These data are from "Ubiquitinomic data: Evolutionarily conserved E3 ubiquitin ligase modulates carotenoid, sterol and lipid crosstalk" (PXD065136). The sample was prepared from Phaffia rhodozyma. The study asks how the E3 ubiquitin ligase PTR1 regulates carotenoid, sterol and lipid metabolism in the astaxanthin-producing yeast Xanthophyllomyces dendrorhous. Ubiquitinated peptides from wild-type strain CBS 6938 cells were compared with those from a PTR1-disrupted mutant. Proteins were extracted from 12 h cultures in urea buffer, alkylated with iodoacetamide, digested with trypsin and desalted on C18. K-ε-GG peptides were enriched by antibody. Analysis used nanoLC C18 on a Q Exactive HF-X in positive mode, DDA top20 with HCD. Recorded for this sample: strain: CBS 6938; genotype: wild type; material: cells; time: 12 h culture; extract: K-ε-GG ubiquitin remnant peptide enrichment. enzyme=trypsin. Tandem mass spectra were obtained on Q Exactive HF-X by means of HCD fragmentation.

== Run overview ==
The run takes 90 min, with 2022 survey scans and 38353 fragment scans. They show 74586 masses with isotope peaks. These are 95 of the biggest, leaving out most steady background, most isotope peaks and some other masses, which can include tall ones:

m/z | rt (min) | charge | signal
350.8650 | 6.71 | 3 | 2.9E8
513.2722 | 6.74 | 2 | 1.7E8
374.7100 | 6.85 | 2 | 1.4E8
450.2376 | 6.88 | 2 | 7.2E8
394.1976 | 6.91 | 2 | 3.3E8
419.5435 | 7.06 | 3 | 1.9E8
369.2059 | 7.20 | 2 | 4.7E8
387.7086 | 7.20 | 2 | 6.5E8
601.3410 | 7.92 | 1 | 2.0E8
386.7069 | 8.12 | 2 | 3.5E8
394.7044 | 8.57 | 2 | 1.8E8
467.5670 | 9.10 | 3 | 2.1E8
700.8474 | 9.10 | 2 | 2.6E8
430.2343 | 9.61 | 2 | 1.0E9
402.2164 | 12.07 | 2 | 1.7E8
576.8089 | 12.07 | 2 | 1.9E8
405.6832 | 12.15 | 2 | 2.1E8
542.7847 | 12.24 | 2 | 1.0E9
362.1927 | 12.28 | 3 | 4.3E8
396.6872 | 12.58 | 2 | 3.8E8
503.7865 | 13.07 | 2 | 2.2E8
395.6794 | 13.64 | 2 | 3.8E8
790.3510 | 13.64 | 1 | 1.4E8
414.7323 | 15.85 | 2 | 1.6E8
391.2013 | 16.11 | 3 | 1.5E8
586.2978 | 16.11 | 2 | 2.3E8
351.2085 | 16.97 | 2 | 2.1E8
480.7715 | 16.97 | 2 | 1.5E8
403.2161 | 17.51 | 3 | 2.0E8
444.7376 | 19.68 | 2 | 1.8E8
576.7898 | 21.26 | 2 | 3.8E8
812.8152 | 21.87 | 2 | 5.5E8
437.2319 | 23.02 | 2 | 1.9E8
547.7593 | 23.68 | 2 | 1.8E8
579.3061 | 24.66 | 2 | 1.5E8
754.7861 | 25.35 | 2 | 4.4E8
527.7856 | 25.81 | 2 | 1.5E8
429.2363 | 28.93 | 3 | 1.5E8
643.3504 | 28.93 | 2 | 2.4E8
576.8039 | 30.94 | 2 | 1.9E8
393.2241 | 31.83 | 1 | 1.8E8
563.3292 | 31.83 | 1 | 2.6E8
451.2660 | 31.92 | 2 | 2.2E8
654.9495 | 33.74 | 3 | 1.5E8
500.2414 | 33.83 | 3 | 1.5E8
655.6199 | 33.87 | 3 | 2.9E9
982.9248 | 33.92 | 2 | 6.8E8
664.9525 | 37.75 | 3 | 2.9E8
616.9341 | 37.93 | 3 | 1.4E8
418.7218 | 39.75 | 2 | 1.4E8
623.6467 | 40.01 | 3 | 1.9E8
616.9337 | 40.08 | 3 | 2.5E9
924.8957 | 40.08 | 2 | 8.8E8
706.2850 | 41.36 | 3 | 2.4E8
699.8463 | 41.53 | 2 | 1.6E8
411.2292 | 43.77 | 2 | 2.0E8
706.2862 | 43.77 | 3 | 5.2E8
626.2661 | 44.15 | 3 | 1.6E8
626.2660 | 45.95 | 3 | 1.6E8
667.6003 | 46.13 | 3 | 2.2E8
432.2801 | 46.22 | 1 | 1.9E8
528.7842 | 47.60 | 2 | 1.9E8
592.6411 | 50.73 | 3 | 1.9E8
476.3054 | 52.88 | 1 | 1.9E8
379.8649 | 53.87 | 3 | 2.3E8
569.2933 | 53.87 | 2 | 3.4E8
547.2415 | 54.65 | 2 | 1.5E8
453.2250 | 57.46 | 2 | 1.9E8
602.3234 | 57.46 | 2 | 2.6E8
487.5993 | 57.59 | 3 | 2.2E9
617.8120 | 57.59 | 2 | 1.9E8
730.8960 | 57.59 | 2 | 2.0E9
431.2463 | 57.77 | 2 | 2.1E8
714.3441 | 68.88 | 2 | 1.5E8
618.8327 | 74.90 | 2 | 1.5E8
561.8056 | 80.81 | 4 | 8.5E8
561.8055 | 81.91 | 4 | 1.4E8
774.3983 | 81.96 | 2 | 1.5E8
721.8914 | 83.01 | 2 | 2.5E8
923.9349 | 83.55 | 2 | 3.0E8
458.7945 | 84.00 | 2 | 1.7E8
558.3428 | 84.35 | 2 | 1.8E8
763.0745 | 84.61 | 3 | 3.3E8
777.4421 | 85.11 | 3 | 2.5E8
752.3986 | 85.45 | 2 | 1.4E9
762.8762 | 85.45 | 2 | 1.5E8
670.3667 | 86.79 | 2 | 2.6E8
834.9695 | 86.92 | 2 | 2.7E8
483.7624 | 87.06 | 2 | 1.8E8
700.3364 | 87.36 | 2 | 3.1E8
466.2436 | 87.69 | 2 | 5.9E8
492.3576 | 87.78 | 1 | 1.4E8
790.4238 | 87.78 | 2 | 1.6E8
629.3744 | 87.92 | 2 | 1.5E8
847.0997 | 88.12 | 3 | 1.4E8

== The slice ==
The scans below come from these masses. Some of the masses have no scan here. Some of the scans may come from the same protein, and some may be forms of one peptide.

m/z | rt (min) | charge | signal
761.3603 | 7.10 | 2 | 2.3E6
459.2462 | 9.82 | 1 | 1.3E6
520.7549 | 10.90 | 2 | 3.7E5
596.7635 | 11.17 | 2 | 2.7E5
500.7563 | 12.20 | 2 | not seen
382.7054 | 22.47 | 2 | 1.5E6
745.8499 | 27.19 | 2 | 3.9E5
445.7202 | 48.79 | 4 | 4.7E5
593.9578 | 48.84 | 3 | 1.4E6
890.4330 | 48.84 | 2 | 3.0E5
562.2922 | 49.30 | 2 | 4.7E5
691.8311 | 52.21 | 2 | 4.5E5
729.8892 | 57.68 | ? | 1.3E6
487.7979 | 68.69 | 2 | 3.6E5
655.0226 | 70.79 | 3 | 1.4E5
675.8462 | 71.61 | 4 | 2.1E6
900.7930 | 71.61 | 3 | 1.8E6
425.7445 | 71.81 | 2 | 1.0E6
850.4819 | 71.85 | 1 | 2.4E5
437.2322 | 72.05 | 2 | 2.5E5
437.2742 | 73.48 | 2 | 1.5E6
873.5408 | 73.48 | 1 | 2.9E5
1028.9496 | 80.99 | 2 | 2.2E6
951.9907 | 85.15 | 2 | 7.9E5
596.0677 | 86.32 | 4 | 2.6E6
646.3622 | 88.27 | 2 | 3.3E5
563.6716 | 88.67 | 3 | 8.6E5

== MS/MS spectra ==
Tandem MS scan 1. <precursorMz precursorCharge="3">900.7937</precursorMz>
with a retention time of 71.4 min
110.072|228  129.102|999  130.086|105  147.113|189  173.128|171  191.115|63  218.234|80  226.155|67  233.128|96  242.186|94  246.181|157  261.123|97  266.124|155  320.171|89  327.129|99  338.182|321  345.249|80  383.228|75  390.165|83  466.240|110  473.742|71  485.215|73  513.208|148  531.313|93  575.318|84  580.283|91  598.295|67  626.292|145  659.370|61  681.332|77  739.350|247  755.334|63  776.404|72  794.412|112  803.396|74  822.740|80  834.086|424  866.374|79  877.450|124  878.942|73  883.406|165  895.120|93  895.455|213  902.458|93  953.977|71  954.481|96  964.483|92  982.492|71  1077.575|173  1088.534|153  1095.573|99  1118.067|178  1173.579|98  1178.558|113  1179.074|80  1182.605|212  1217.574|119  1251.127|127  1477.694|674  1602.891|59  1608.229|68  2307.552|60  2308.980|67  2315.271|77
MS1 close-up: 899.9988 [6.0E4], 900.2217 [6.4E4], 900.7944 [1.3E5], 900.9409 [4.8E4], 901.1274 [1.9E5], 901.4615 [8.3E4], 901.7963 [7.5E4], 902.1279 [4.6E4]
Annotated peaks:
- 110.07: imm H
- 129.10: y1-H2O
- 130.09: y1-NH3
- 147.11: y1
- 173.13: y3^2+
- 226.16: internal-KP
- 233.13: internal-PY-CO
- 242.19: internal-LK
- 246.18: y2
- 261.12: internal-PY
- 266.12: internal-HQ
- 320.17: b3-H2O
- 338.18: b3
- 345.25: y3
- 390.17: internal-PYE
- 466.24: b4
- 531.31: y5
- 580.28: b5
- 659.37: y6
- 681.33: b6
- 739.35: y12^2+
- 776.40: b7-H2O
- 794.41: b7
- 803.40: y13^2+
- 834.09: y21^3+
- 877.45: b8-H2O
- 895.12: precursor-NH3^3+
- 895.46: b8
- 902.46: y8
- 953.98: y16^2+
- 954.48: y16^2+ isotope
- 964.48: b9-H2O
- 982.49: b9
- 1077.58: b10-H2O
- 1088.53: y9
- 1095.57: b10
- 1118.07: y19^2+
- 1173.58: y20-NH3^2+
- 1178.56: b20^2+
- 1217.57: y10
- 1477.69: y12
Proposed peptides:
1. TVHQNTITSLKPYEWNEQGEVVK	very high
From: Actin-related protein 2/3 complex subunit (A0A0F7SIZ5, Phaffia rhodozyma)

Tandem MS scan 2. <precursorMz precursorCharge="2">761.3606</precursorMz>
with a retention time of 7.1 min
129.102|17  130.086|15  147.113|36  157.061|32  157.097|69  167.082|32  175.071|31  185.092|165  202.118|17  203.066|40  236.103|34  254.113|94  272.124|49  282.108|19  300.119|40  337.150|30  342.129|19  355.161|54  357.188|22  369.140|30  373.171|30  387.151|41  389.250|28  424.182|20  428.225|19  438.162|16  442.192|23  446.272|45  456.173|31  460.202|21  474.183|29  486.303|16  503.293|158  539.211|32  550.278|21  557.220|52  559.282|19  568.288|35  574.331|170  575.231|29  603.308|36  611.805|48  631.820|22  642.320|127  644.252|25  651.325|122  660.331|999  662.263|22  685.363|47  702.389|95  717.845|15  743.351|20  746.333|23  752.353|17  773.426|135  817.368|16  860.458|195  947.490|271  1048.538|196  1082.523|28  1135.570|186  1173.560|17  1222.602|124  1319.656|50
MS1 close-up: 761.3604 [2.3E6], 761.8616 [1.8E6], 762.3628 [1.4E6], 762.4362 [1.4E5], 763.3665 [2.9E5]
Annotated peaks:
- 129.10: y1-H2O
- 130.09: y1-NH3
- 147.11: y1
- 157.10: internal-PS-CO
- 167.08: internal-PS-H2O
- 175.07: a2
- 185.09: internal-PS
- 203.07: b2
- 272.12: a3
- 282.11: b3-H2O
- 300.12: b3
- 357.19: internal-GGK(gg)
- 369.14: b4-H2O
- 373.17: internal-PSST
- 387.15: b4
- 389.25: y2
- 428.23: internal-AGGK(gg)
- 446.27: y3
- 456.17: b5-H2O
- 460.20: internal-PSSTS
- 474.18: b5
- 503.29: y4
- 557.22: b6-H2O
- 559.28: y11-H2O^2+
- 568.29: y11^2+
- 574.33: y5
- 575.23: b6
- 611.81: y12^2+
- 644.25: b7-H2O
- 651.33: y13-H2O^2+
- 660.33: y13^2+
- 662.26: b7
- 685.36: y6-NH3
- 702.39: y6
- 717.85: y14^2+
- 752.35: precursor-H2O^2+
- 773.43: y7
- 860.46: y8
- 947.49: y9
- 1048.54: y10
- 1135.57: y11
- 1222.60: y12
- 1319.66: y13
Proposed peptides:
1. SDPSSTSSAQAGGK(gg)K	very high
From: 26S proteasome regulatory subunit RPN2 (A0A0F7SWE1, Phaffia rhodozyma)

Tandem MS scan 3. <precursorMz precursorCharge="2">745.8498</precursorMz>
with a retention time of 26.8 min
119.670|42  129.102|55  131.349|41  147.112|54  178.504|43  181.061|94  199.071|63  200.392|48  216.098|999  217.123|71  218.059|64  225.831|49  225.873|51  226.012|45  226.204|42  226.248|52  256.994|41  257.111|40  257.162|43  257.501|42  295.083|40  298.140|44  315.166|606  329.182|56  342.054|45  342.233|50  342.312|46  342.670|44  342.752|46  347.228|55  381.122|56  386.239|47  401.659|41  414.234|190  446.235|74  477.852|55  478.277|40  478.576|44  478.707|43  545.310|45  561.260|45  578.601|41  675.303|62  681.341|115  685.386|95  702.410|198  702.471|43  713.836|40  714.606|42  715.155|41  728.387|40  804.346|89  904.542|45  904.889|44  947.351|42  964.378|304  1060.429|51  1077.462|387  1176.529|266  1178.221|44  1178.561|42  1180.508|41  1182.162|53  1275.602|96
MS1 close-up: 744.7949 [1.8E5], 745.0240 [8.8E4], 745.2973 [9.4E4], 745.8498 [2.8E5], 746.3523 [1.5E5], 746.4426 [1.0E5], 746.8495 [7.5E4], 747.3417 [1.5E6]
Annotated peaks:
- 129.10: y1-H2O
- 147.11: y1
- 199.07: b2-NH3
- 216.10: b2
- 298.14: b3-NH3
- 315.17: b3
- 386.24: a4
- 414.23: b4
- 446.24: y4
- 561.26: y5
- 675.30: y6
- 804.35: y7
- 947.35: y8-NH3
- 964.38: y8
- 1060.43: y9-NH3
- 1077.46: y9
- 1176.53: y10
- 1275.60: y11
Proposed peptides:
1. SQVVIC(cam)ENDNNAK	very high
From: Actin-related protein 2/3 complex subunit (A0A0F7SIZ5, Phaffia rhodozyma)

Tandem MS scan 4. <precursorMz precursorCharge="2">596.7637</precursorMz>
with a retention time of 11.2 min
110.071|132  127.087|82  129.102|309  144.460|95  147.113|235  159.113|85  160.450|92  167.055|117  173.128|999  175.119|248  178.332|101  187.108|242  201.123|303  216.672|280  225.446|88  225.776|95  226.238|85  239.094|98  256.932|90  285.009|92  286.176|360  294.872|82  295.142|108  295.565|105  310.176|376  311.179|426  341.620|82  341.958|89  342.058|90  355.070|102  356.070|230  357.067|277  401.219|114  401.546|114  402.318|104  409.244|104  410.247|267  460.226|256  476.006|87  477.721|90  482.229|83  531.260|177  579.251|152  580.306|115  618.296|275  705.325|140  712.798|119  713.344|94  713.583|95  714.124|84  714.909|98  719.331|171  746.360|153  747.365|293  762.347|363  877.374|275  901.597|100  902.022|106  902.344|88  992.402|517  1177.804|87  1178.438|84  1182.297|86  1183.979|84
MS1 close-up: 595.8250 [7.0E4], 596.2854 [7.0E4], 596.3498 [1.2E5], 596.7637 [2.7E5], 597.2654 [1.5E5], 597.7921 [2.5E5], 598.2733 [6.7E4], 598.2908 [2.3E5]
Annotated peaks:
- 173.13: a2
- 175.12: y1
- 201.12: b2
- 460.23: y5
- 531.26: y6
- 618.30: y7
- 705.33: y8
- 762.35: y9
- 877.37: y10
- 992.40: y11
Proposed peptides:
1. SLDDGSSAGGGNR	very high
From: Actin-related protein 2/3 complex subunit (A0A0F7SIZ5, Phaffia rhodozyma)

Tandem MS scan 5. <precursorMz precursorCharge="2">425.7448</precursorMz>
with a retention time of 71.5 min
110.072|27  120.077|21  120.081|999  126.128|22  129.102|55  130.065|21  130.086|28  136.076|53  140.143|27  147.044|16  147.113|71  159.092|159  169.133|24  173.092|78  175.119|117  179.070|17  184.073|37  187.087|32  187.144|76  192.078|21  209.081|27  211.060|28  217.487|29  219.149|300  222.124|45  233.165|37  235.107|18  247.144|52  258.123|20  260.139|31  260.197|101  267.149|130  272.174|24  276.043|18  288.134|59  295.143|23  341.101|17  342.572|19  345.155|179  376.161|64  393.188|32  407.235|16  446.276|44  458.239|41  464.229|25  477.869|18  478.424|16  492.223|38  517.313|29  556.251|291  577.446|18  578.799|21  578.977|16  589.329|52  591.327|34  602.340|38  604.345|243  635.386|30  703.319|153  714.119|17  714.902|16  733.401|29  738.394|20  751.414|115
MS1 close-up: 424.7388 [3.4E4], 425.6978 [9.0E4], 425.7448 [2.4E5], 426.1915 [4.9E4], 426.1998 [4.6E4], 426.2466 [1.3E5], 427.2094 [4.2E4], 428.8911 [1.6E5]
Annotated peaks:
- 120.08: imm F
- 129.10: y1-H2O
- 130.09: y1-NH3
- 147.11: y1
- 159.09: imm W
- 219.15: a2
- 235.11: internal-FS
- 247.14: b2
- 258.12: internal-AW
- 260.20: y2
- 345.16: internal-SAW
- 446.28: y3
- 458.24: internal-SAWI
- 492.22: internal-FSAW
- 517.31: y4
- 604.35: y5
- 733.40: y6-H2O
- 751.41: y6
Proposed peptides:
1. VFSAWIK	very high
From: Actin-related protein 2/3 complex subunit (A0A0F7SIZ5, Phaffia rhodozyma)

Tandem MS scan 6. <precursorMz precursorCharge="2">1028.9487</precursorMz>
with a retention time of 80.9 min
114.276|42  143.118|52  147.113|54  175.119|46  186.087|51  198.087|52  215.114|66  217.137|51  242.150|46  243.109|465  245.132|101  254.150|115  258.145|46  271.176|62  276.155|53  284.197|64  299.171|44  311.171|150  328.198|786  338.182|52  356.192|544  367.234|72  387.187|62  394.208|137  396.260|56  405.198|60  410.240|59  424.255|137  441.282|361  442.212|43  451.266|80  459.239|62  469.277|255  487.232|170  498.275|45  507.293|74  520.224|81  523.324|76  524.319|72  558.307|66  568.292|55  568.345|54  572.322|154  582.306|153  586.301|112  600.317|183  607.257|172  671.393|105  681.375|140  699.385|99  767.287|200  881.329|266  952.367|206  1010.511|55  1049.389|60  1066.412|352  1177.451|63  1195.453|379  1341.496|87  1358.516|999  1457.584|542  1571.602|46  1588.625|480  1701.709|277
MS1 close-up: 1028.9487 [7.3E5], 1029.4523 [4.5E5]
Annotated peaks:
- 147.11: y1
- 186.09: b3
- 215.11: a4
- 217.14: internal-LM-CO
- 242.15: internal-AGI
- 243.11: b4
- 245.13: internal-LM
- 258.15: y2-H2O
- 276.16: y2
- 284.20: internal-GIL
- 299.17: internal-GAGI
- 328.20: a5
- 338.18: b5-H2O
- 356.19: b5
- 387.19: y3-H2O
- 405.20: y3
- 441.28: a6
- 451.27: b6-H2O
- 469.28: b6
- 520.22: y4
- 572.32: a7
- 582.31: b7-H2O
- 600.32: b7
- 607.26: y5
- 671.39: a8
- 681.38: b8-H2O
- 699.39: b8
- 767.29: y6
- 881.33: y7
- 952.37: y8
- 1049.39: y9-NH3
- 1066.41: y9
- 1177.45: y10-H2O
- 1195.45: y10
- 1341.50: y11-NH3
- 1358.52: y11
- 1457.58: y12
- 1571.60: y13-NH3
- 1588.63: y13
- 1701.71: y14
Proposed peptides:
1. GGAGILMVYENANC(cam)SDEEK	very high
From: 26S proteasome regulatory subunit RPN2 (A0A0F7SWE1, Phaffia rhodozyma)

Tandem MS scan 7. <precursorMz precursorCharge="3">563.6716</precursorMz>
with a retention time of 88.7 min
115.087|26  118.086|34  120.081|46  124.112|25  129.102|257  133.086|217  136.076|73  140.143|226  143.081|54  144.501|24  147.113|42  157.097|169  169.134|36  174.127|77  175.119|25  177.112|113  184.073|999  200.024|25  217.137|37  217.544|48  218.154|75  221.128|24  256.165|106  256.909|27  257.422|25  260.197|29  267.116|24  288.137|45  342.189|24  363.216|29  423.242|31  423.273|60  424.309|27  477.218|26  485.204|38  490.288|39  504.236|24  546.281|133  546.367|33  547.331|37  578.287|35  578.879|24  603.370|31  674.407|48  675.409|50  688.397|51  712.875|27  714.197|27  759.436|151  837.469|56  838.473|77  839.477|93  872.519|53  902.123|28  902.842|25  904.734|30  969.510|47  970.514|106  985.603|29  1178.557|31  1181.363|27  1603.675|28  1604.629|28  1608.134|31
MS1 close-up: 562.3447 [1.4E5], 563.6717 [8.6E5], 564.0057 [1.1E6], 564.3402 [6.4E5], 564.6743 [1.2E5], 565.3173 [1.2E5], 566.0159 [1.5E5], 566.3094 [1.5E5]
Annotated peaks: -
Proposed peptides: not identified

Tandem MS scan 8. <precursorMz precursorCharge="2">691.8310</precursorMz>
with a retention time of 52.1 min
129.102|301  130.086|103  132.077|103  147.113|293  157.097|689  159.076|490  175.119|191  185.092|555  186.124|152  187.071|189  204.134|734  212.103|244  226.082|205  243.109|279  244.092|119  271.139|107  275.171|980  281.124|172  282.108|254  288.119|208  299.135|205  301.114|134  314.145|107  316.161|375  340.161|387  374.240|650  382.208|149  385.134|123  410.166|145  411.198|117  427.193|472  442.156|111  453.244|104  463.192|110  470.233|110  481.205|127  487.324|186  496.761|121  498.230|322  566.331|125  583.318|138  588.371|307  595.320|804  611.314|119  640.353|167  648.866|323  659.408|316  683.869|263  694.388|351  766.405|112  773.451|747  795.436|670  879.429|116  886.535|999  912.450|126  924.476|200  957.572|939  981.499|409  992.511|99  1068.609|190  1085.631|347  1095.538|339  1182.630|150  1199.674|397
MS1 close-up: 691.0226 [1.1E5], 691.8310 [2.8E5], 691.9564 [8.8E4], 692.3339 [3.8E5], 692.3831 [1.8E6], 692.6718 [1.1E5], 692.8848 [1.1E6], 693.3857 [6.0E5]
Annotated peaks:
- 159.08: b2
- 175.12: y1
- 288.12: b3
- 301.11: internal-GEN
- 385.13: b4-NH3
- 442.16: b5-NH3
- 595.32: y5
- 694.39: y6
- 795.44: y7
- 924.48: y8
- 981.50: y9
- 1095.54: y10
Proposed peptides:
1. TGENGETVGSYLR	very high
From: 26S proteasome regulatory subunit RPN2 (A0A0F7SWE1, Phaffia rhodozyma)
Probable second peptide in the scan: SPNQALNATIVAGK (2+), giving y1 147.11, b2 185.09, y2 204.13, y3 275.17, b3 299.14, y4 374.24, b4 427.19, y5 487.32, b5 498.23, y6 588.37, b6 611.31, y7 659.41, y8 773.45, y9 886.54, y10 957.57, y11 1085.63, y12 1199.67

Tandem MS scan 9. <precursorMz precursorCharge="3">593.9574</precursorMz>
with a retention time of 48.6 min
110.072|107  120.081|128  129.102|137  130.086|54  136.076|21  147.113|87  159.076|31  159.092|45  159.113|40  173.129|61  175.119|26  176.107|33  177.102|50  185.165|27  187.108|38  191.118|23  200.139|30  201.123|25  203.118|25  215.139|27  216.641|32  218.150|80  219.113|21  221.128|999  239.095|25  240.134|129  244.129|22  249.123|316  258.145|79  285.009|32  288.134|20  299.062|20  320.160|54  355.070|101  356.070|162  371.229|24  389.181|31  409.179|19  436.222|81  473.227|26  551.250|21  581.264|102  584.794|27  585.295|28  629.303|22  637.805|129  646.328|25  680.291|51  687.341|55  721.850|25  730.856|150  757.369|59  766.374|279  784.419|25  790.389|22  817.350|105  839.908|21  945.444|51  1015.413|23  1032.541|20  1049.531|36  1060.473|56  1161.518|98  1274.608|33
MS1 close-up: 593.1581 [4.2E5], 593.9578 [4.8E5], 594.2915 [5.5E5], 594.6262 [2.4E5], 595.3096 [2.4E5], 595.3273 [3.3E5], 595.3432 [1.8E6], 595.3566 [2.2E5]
Annotated peaks:
- 110.07: imm H
- 120.08: imm F
- 129.10: y1-H2O
- 130.09: y1-NH3
- 147.11: y1
- 159.08: internal-AS
- 159.11: internal-SV-CO
- 187.11: internal-SV
- 191.12: internal-FA-CO
- 200.14: y2-H2O
- 201.12: y2-NH3
- 215.14: internal-IT
- 218.15: y2
- 219.11: internal-FA
- 221.13: a2
- 240.13: internal-ASV-H2O
- 244.13: internal-DK
- 249.12: b2
- 258.15: internal-ASV
- 320.16: b3
- 371.23: internal-ASVI
- 389.18: b4-H2O
- 409.18: y7^2+
- 436.22: y4
- 473.23: y8^2+
- 551.25: y5
- 581.26: y10^2+
- 637.81: y11^2+
- 680.29: y6
- 687.34: y12^2+
- 721.85: y13-H2O^2+
- 730.86: y13^2+
- 757.37: y14-H2O^2+
- 766.37: y14^2+
- 817.35: y7
- 839.91: y15^2+
- 945.44: y8
- 1060.47: y9
- 1161.52: y10
- 1274.61: y11
Proposed peptides:
1. TFASVITDKHEDSMAK	very high
From: 26S proteasome regulatory subunit RPN2 (A0A0F7SWE1, Phaffia rhodozyma)

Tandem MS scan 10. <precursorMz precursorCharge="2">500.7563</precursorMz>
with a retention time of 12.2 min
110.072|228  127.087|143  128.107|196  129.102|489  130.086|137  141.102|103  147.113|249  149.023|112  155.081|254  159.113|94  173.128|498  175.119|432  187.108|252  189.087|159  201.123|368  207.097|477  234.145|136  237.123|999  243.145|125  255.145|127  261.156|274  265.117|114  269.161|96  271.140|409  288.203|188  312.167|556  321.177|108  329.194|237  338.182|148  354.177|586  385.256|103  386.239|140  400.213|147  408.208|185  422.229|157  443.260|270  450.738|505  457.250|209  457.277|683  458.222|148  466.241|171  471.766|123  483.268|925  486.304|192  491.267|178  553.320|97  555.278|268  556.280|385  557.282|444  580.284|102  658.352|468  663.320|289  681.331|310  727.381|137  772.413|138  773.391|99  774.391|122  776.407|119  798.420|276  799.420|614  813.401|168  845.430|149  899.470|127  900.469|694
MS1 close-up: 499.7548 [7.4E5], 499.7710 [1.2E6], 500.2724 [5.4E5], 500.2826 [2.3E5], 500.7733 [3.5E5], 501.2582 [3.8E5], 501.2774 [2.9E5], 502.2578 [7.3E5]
Compared with scan 1, this peptide measures about 1699.86 Da lighter. Shared peaks include that scan's b3, b4, b5 and b6.
Annotated peaks:
- 110.07: imm H
- 173.13: a2
- 189.09: y2-H2O
- 201.12: b2
- 207.10: y2
- 338.18: b3
- 466.24: b4
- 580.28: b5
- 681.33: b6
- 776.41: b7-H2O
Proposed peptides:
1. TVHQNTITS	high
From: Actin-related protein 2/3 complex subunit (A0A0F7SIZ5, Phaffia rhodozyma)

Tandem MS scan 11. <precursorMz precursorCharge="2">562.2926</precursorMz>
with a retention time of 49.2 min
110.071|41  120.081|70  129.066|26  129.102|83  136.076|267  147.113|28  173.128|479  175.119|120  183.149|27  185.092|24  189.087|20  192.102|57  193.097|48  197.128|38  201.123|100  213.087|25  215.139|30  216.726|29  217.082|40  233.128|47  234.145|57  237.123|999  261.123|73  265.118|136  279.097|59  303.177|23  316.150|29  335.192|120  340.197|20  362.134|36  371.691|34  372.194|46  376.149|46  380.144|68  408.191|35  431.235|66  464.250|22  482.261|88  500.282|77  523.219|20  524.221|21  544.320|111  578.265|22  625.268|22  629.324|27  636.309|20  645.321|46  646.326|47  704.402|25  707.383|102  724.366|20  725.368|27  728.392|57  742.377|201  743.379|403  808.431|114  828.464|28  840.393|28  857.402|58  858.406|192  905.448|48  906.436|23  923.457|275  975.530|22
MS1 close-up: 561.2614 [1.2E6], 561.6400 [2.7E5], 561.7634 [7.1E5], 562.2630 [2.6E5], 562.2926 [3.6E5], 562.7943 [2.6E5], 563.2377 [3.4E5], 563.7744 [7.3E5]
Annotated peaks:
- 136.08: imm Y
- 173.13: a2
- 175.12: y1
- 201.12: b2
- 303.18: y2
- 316.15: b3
- 431.24: y3
- 544.32: y4
- 707.38: y5
- 808.43: y6
- 905.45: y7-H2O
- 906.44: y7-NH3
- 923.46: y7
Proposed peptides:
1. SIDTYIQQR	very high
From: 26S proteasome regulatory subunit RPN2 (A0A0F7SWE1, Phaffia rhodozyma)
Probable second peptide in the scan: TYDPYFTSK (2+), giving y1 147.11, y2 234.15, b2 265.12, y3 335.19, b3 380.14, y4 482.26, y5 645.32, y6 742.38, y7 857.40

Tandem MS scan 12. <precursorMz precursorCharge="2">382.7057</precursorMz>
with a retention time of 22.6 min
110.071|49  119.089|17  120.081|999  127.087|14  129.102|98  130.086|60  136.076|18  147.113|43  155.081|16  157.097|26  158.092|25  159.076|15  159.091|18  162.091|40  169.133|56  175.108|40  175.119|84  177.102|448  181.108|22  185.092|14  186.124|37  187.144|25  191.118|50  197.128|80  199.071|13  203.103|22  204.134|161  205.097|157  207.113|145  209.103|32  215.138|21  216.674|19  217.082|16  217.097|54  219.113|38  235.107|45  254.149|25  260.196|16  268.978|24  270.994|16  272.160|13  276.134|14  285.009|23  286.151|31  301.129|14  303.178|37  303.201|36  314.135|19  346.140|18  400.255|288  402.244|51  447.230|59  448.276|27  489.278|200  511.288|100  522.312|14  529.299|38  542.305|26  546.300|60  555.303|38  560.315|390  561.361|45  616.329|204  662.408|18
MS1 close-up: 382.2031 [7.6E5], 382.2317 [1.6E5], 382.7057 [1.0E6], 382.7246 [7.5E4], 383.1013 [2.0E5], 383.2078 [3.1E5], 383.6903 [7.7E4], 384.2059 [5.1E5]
Annotated peaks:
- 120.08: imm F
- 129.10: y1-H2O
- 130.09: y1-NH3
- 147.11: y1
- 157.10: internal-VG
- 169.13: internal-PV-CO
- 186.12: y2-H2O
- 197.13: internal-PV
- 199.07: internal-SE-H2O
- 204.13: y2
- 207.11: a2
- 217.08: internal-SE
- 217.10: b2-H2O
- 235.11: b2
- 254.15: internal-PVG
- 303.20: y3
- 314.14: internal-SEP
- 346.14: b3-H2O
- 400.26: y4
- 511.29: y5-H2O
- 529.30: y5
- 616.33: y6
Proposed peptides:
1. FSEPVGK as its M+1 isotope	high
From: Aconitate hydratase, mitochondrial (A0A0F7SWH2, Phaffia rhodozyma)

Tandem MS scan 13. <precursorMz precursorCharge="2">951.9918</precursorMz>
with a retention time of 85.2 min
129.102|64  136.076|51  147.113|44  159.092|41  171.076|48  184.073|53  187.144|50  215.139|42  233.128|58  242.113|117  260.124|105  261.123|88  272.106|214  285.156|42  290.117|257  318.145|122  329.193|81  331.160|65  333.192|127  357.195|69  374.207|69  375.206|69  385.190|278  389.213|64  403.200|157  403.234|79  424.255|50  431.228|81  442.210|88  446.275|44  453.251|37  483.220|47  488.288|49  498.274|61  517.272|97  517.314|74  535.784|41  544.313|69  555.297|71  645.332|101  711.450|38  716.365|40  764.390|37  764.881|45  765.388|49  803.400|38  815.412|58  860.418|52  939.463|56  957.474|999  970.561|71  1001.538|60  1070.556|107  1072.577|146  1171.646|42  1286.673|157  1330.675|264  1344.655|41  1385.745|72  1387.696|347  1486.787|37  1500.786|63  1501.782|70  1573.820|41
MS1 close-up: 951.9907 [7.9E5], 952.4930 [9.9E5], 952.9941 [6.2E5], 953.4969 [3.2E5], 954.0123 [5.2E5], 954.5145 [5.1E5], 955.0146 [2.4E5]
Annotated peaks:
- 129.10: y1-H2O
- 136.08: imm Y
- 147.11: y1
- 187.14: internal-TI-CO
- 215.14: internal-TI
- 233.13: internal-PY-CO
- 242.11: internal-PGS
- 261.12: internal-PY
- 272.11: b3-H2O
- 290.12: b3
- 318.15: internal-GPY
- 374.21: internal-PYL
- 375.21: a4
- 385.19: b4-H2O
- 389.21: y5
- 403.20: b4
- 431.23: internal-LGPY
- 498.27: b5-H2O
- 517.27: y7
- 535.78: y14^2+
- 555.30: b6-H2O
- 645.33: y9
- 716.37: y10
- 803.40: y11
- 815.41: b8-H2O
- 860.42: y12
- 939.46: y13-H2O
- 957.47: y13
- 1070.56: y14
- 1330.68: y16
- 1387.70: y17
- 1500.79: y18
- 1501.78: y18 isotope
Proposed peptides:
1. GMTILGPYLPGSAGAGAGGAGK	very high
From: 26S proteasome regulatory subunit RPN2 (A0A0F7SWE1, Phaffia rhodozyma)

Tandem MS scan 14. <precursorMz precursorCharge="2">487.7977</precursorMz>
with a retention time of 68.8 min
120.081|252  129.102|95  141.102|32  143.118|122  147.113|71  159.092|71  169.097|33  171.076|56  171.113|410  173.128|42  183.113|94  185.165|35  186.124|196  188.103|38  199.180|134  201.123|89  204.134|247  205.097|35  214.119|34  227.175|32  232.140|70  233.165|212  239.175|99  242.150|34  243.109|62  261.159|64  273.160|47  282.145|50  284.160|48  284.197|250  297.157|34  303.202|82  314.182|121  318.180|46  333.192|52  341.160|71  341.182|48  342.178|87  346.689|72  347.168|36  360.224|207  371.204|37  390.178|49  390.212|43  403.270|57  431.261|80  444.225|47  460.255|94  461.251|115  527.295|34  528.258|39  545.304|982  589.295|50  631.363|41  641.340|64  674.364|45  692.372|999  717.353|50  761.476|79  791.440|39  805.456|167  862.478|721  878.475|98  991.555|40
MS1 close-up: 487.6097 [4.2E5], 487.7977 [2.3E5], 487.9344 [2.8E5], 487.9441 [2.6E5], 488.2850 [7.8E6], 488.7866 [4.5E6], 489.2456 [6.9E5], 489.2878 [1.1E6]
Annotated peaks: -
Proposed peptides: unidentified

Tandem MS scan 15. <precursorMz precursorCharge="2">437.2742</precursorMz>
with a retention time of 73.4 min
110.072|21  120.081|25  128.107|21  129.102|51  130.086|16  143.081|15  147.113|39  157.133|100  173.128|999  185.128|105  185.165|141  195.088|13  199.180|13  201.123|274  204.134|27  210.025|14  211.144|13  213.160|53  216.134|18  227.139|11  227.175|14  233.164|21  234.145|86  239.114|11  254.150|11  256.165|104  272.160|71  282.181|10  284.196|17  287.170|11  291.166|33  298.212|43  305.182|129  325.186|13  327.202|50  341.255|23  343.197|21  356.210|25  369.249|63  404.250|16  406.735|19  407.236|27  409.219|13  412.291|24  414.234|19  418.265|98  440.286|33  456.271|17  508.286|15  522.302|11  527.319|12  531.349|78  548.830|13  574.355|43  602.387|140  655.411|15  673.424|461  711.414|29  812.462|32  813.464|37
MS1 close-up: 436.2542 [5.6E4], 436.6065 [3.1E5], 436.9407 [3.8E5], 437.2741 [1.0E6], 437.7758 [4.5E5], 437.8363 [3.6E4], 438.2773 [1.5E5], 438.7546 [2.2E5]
Annotated peaks:
- 129.10: y1-H2O
- 130.09: y1-NH3
- 143.08: internal-AA
- 147.11: y1
- 157.13: internal-LA-CO
- 173.13: a2
- 185.13: internal-LA
- 199.18: internal-LL-CO
- 201.12: b2
- 216.13: y2-H2O
- 227.18: internal-LL
- 234.15: y2
- 254.15: b3-H2O
- 256.17: internal-LAA
- 272.16: b3
- 287.17: y3-H2O
- 298.21: internal-ALL
- 305.18: y3
- 325.19: b4-H2O
- 343.20: b4
- 369.25: internal-LAAL
- 418.27: y4
- 531.35: y5
- 602.39: y6
- 655.41: y7-H2O
- 673.42: y7
Proposed peptides:
1. SLAALLASK	very high
From: 26S proteasome regulatory subunit RPN2 (A0A0F7SWE1, Phaffia rhodozyma)

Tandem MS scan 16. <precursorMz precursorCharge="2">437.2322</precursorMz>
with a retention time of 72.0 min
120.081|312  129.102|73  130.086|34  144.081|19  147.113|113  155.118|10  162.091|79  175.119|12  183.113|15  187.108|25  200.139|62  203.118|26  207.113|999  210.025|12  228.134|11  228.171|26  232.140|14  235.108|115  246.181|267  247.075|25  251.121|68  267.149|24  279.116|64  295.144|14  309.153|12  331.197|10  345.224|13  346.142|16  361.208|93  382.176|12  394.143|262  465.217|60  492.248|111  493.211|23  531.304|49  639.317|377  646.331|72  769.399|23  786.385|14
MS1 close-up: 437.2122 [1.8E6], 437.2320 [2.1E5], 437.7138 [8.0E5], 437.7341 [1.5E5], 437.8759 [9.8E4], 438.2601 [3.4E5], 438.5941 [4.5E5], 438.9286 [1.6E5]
Annotated peaks:
- 175.12: y1
- 200.14: a2
- 228.13: b2
- 232.14: y2
- 345.22: y3
- 531.30: y4
- 646.33: y5
Proposed peptides:
1. NLDWLGR	high
From: 26S proteasome regulatory subunit RPN2 (A0A0F7SWE1, Phaffia rhodozyma)

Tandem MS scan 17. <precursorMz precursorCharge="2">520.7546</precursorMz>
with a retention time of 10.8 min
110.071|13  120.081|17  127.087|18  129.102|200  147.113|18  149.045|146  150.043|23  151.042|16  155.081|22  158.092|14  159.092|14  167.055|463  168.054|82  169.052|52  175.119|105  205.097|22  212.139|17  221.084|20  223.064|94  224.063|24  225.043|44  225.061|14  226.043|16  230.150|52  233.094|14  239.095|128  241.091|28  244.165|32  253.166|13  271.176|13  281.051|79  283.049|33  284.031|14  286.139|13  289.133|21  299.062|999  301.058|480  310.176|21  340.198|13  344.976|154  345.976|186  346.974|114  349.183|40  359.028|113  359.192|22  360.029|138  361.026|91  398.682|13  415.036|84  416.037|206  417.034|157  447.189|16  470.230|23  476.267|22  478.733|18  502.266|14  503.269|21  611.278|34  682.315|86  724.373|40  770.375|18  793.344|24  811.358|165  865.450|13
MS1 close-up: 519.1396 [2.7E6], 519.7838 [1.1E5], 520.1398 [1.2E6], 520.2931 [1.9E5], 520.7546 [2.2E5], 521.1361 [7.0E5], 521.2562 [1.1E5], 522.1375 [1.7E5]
Annotated peaks:
- 120.08: imm F
- 158.09: y1-NH3
- 175.12: y1
- 212.14: b2-H2O
- 230.15: b2
- 349.18: y3
- 359.19: b3
- 470.23: y8^2+
- 611.28: y5
- 682.32: y6
- 793.34: y7-H2O
- 811.36: y7
Proposed peptides:
1. TKEAFDSSR	high
From: 26S proteasome regulatory subunit RPN2 (A0A0F7SWE1, Phaffia rhodozyma)

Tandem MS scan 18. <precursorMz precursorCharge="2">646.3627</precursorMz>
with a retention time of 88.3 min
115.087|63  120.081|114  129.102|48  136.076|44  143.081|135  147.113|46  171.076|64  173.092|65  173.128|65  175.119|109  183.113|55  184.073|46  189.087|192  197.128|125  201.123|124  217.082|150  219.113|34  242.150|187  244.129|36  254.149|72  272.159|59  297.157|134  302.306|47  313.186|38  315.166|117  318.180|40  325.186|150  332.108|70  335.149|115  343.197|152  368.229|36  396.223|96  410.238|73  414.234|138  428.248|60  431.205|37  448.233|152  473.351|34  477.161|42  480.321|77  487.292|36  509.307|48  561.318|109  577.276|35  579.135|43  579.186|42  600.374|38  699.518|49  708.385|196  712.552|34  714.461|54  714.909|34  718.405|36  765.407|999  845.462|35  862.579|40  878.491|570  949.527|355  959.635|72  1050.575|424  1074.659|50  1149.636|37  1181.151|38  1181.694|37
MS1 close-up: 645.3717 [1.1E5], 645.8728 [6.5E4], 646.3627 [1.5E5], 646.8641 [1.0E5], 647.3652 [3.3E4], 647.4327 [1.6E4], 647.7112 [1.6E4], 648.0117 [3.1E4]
Annotated peaks:
- 115.09: a2
- 120.08: imm F
- 143.08: b2
- 173.09: internal-TA
- 173.13: internal-VT-CO
- 175.12: y1
- 183.11: internal-VT-H2O
- 201.12: internal-VT
- 242.15: b3
- 254.15: internal-AVT-H2O
- 272.16: internal-AVT
- 318.18: internal-LGF
- 325.19: b4-H2O
- 335.15: y2
- 343.20: b4
- 396.22: b5-H2O
- 414.23: b5
- 431.21: y3-NH3
- 448.23: y3
- 509.31: b6-H2O
- 561.32: y4
- 708.39: y5
- 765.41: y6
- 878.49: y7
- 949.53: y8
- 1050.58: y9
- 1149.64: y10
Proposed peptides:
1. AAVTALGFILC(cam)R	very high
From: 26S proteasome regulatory subunit RPN2 (A0A0F7SWE1, Phaffia rhodozyma)

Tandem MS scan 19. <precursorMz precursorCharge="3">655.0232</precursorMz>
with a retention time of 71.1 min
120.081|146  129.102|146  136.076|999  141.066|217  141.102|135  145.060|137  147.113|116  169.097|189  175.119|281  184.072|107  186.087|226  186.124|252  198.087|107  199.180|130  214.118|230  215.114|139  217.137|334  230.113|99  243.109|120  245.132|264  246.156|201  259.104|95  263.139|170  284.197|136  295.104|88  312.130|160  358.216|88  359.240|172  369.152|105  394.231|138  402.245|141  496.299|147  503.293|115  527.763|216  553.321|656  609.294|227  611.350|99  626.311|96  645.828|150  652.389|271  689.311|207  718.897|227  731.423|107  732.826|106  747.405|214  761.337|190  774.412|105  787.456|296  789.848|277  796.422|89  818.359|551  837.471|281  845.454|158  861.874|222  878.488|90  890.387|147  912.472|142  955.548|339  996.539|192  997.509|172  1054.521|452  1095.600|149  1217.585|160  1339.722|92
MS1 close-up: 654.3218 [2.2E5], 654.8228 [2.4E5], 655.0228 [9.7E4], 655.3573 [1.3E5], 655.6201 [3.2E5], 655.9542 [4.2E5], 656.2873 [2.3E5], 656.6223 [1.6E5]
Annotated peaks:
- 129.10: y1-H2O
- 136.08: imm Y
- 147.11: y1
- 394.23: y7^2+
- 611.35: b5
- 774.41: b6
- 787.46: y7
- 845.45: b7
- 955.55: y9
Proposed peptides:
1. AK(gg)PSLYAYPAPTVIETK	high
From: 26S proteasome regulatory subunit RPN2 (A0A0F7SWE1, Phaffia rhodozyma)
Probable second peptide in the scan: GGAGSGGGSC(cam)YGC(cam)GQVGHLAR (3+), giving y1 175.12, b3 186.09, b4 243.11, y2 246.16, y3 359.24, y4 496.30, y5 553.32, y6 652.39, y8 837.47, y10 1054.52, y11 1217.59

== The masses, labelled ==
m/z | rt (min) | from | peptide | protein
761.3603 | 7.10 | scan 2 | SDPSSTSSAQAGGK(gg)K | 26S proteasome regulatory subunit RPN2 (A0A0F7SWE1)
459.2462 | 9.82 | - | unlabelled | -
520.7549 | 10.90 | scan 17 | TKEAFDSSR | 26S proteasome regulatory subunit RPN2 (A0A0F7SWE1)
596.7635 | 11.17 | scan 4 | SLDDGSSAGGGNR | Actin-related protein 2/3 complex subunit (A0A0F7SIZ5)
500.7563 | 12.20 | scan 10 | TVHQNTITS | Actin-related protein 2/3 complex subunit (A0A0F7SIZ5)
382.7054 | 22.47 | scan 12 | FSEPVGK as its M+1 isotope | Aconitate hydratase, mitochondrial (A0A0F7SWH2)
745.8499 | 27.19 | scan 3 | SQVVIC(cam)ENDNNAK | Actin-related protein 2/3 complex subunit (A0A0F7SIZ5)
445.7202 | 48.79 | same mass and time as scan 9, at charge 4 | TFASVITDKHEDSMAK | 26S proteasome regulatory subunit RPN2 (A0A0F7SWE1)
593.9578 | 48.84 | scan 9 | TFASVITDKHEDSMAK | 26S proteasome regulatory subunit RPN2 (A0A0F7SWE1)
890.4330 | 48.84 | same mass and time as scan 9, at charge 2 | TFASVITDKHEDSMAK | 26S proteasome regulatory subunit RPN2 (A0A0F7SWE1)
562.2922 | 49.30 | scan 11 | SIDTYIQQR | 26S proteasome regulatory subunit RPN2 (A0A0F7SWE1)
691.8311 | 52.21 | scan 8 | TGENGETVGSYLR | 26S proteasome regulatory subunit RPN2 (A0A0F7SWE1)
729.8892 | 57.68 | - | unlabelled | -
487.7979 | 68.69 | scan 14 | unlabelled | -
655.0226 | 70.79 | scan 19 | AK(gg)PSLYAYPAPTVIETK | 26S proteasome regulatory subunit RPN2 (A0A0F7SWE1)
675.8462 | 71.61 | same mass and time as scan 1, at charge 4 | TVHQNTITSLKPYEWNEQGEVVK | Actin-related protein 2/3 complex subunit (A0A0F7SIZ5)
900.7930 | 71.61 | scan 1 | TVHQNTITSLKPYEWNEQGEVVK | Actin-related protein 2/3 complex subunit (A0A0F7SIZ5)
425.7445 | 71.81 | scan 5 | VFSAWIK | Actin-related protein 2/3 complex subunit (A0A0F7SIZ5)
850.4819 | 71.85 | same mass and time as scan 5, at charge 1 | VFSAWIK | Actin-related protein 2/3 complex subunit (A0A0F7SIZ5)
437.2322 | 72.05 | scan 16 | NLDWLGR | 26S proteasome regulatory subunit RPN2 (A0A0F7SWE1)
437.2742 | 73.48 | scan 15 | SLAALLASK | 26S proteasome regulatory subunit RPN2 (A0A0F7SWE1)
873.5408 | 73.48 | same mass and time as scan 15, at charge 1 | SLAALLASK | 26S proteasome regulatory subunit RPN2 (A0A0F7SWE1)
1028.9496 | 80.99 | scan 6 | GGAGILMVYENANC(cam)SDEEK | 26S proteasome regulatory subunit RPN2 (A0A0F7SWE1)
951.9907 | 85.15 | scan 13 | GMTILGPYLPGSAGAGAGGAGK | 26S proteasome regulatory subunit RPN2 (A0A0F7SWE1)
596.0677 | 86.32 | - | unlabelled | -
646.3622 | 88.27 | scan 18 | AAVTALGFILC(cam)R | 26S proteasome regulatory subunit RPN2 (A0A0F7SWE1)
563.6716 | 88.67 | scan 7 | unlabelled | -

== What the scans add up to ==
- Scans 1, 3, 4, 5 and 10: 5 peptides of Actin-related protein 2/3 complex subunit (A0A0F7SIZ5, Phaffia rhodozyma). These scans cover residues 24-36, 173-179, 293-305 and 359-381 of its 413 residues.
- Scans 2, 6, 8, 9, 11, 13, 15, 16, 17, 18 and 19: 11 peptides of 26S proteasome regulatory subunit RPN2 (A0A0F7SWE1, Phaffia rhodozyma). These scans cover residues 66-74, 122-130, 371-379, 407-413, 437-458, 482-494, 650-661, 745-760, 839-855, 968-982 and 990-1008 of its 1075 residues.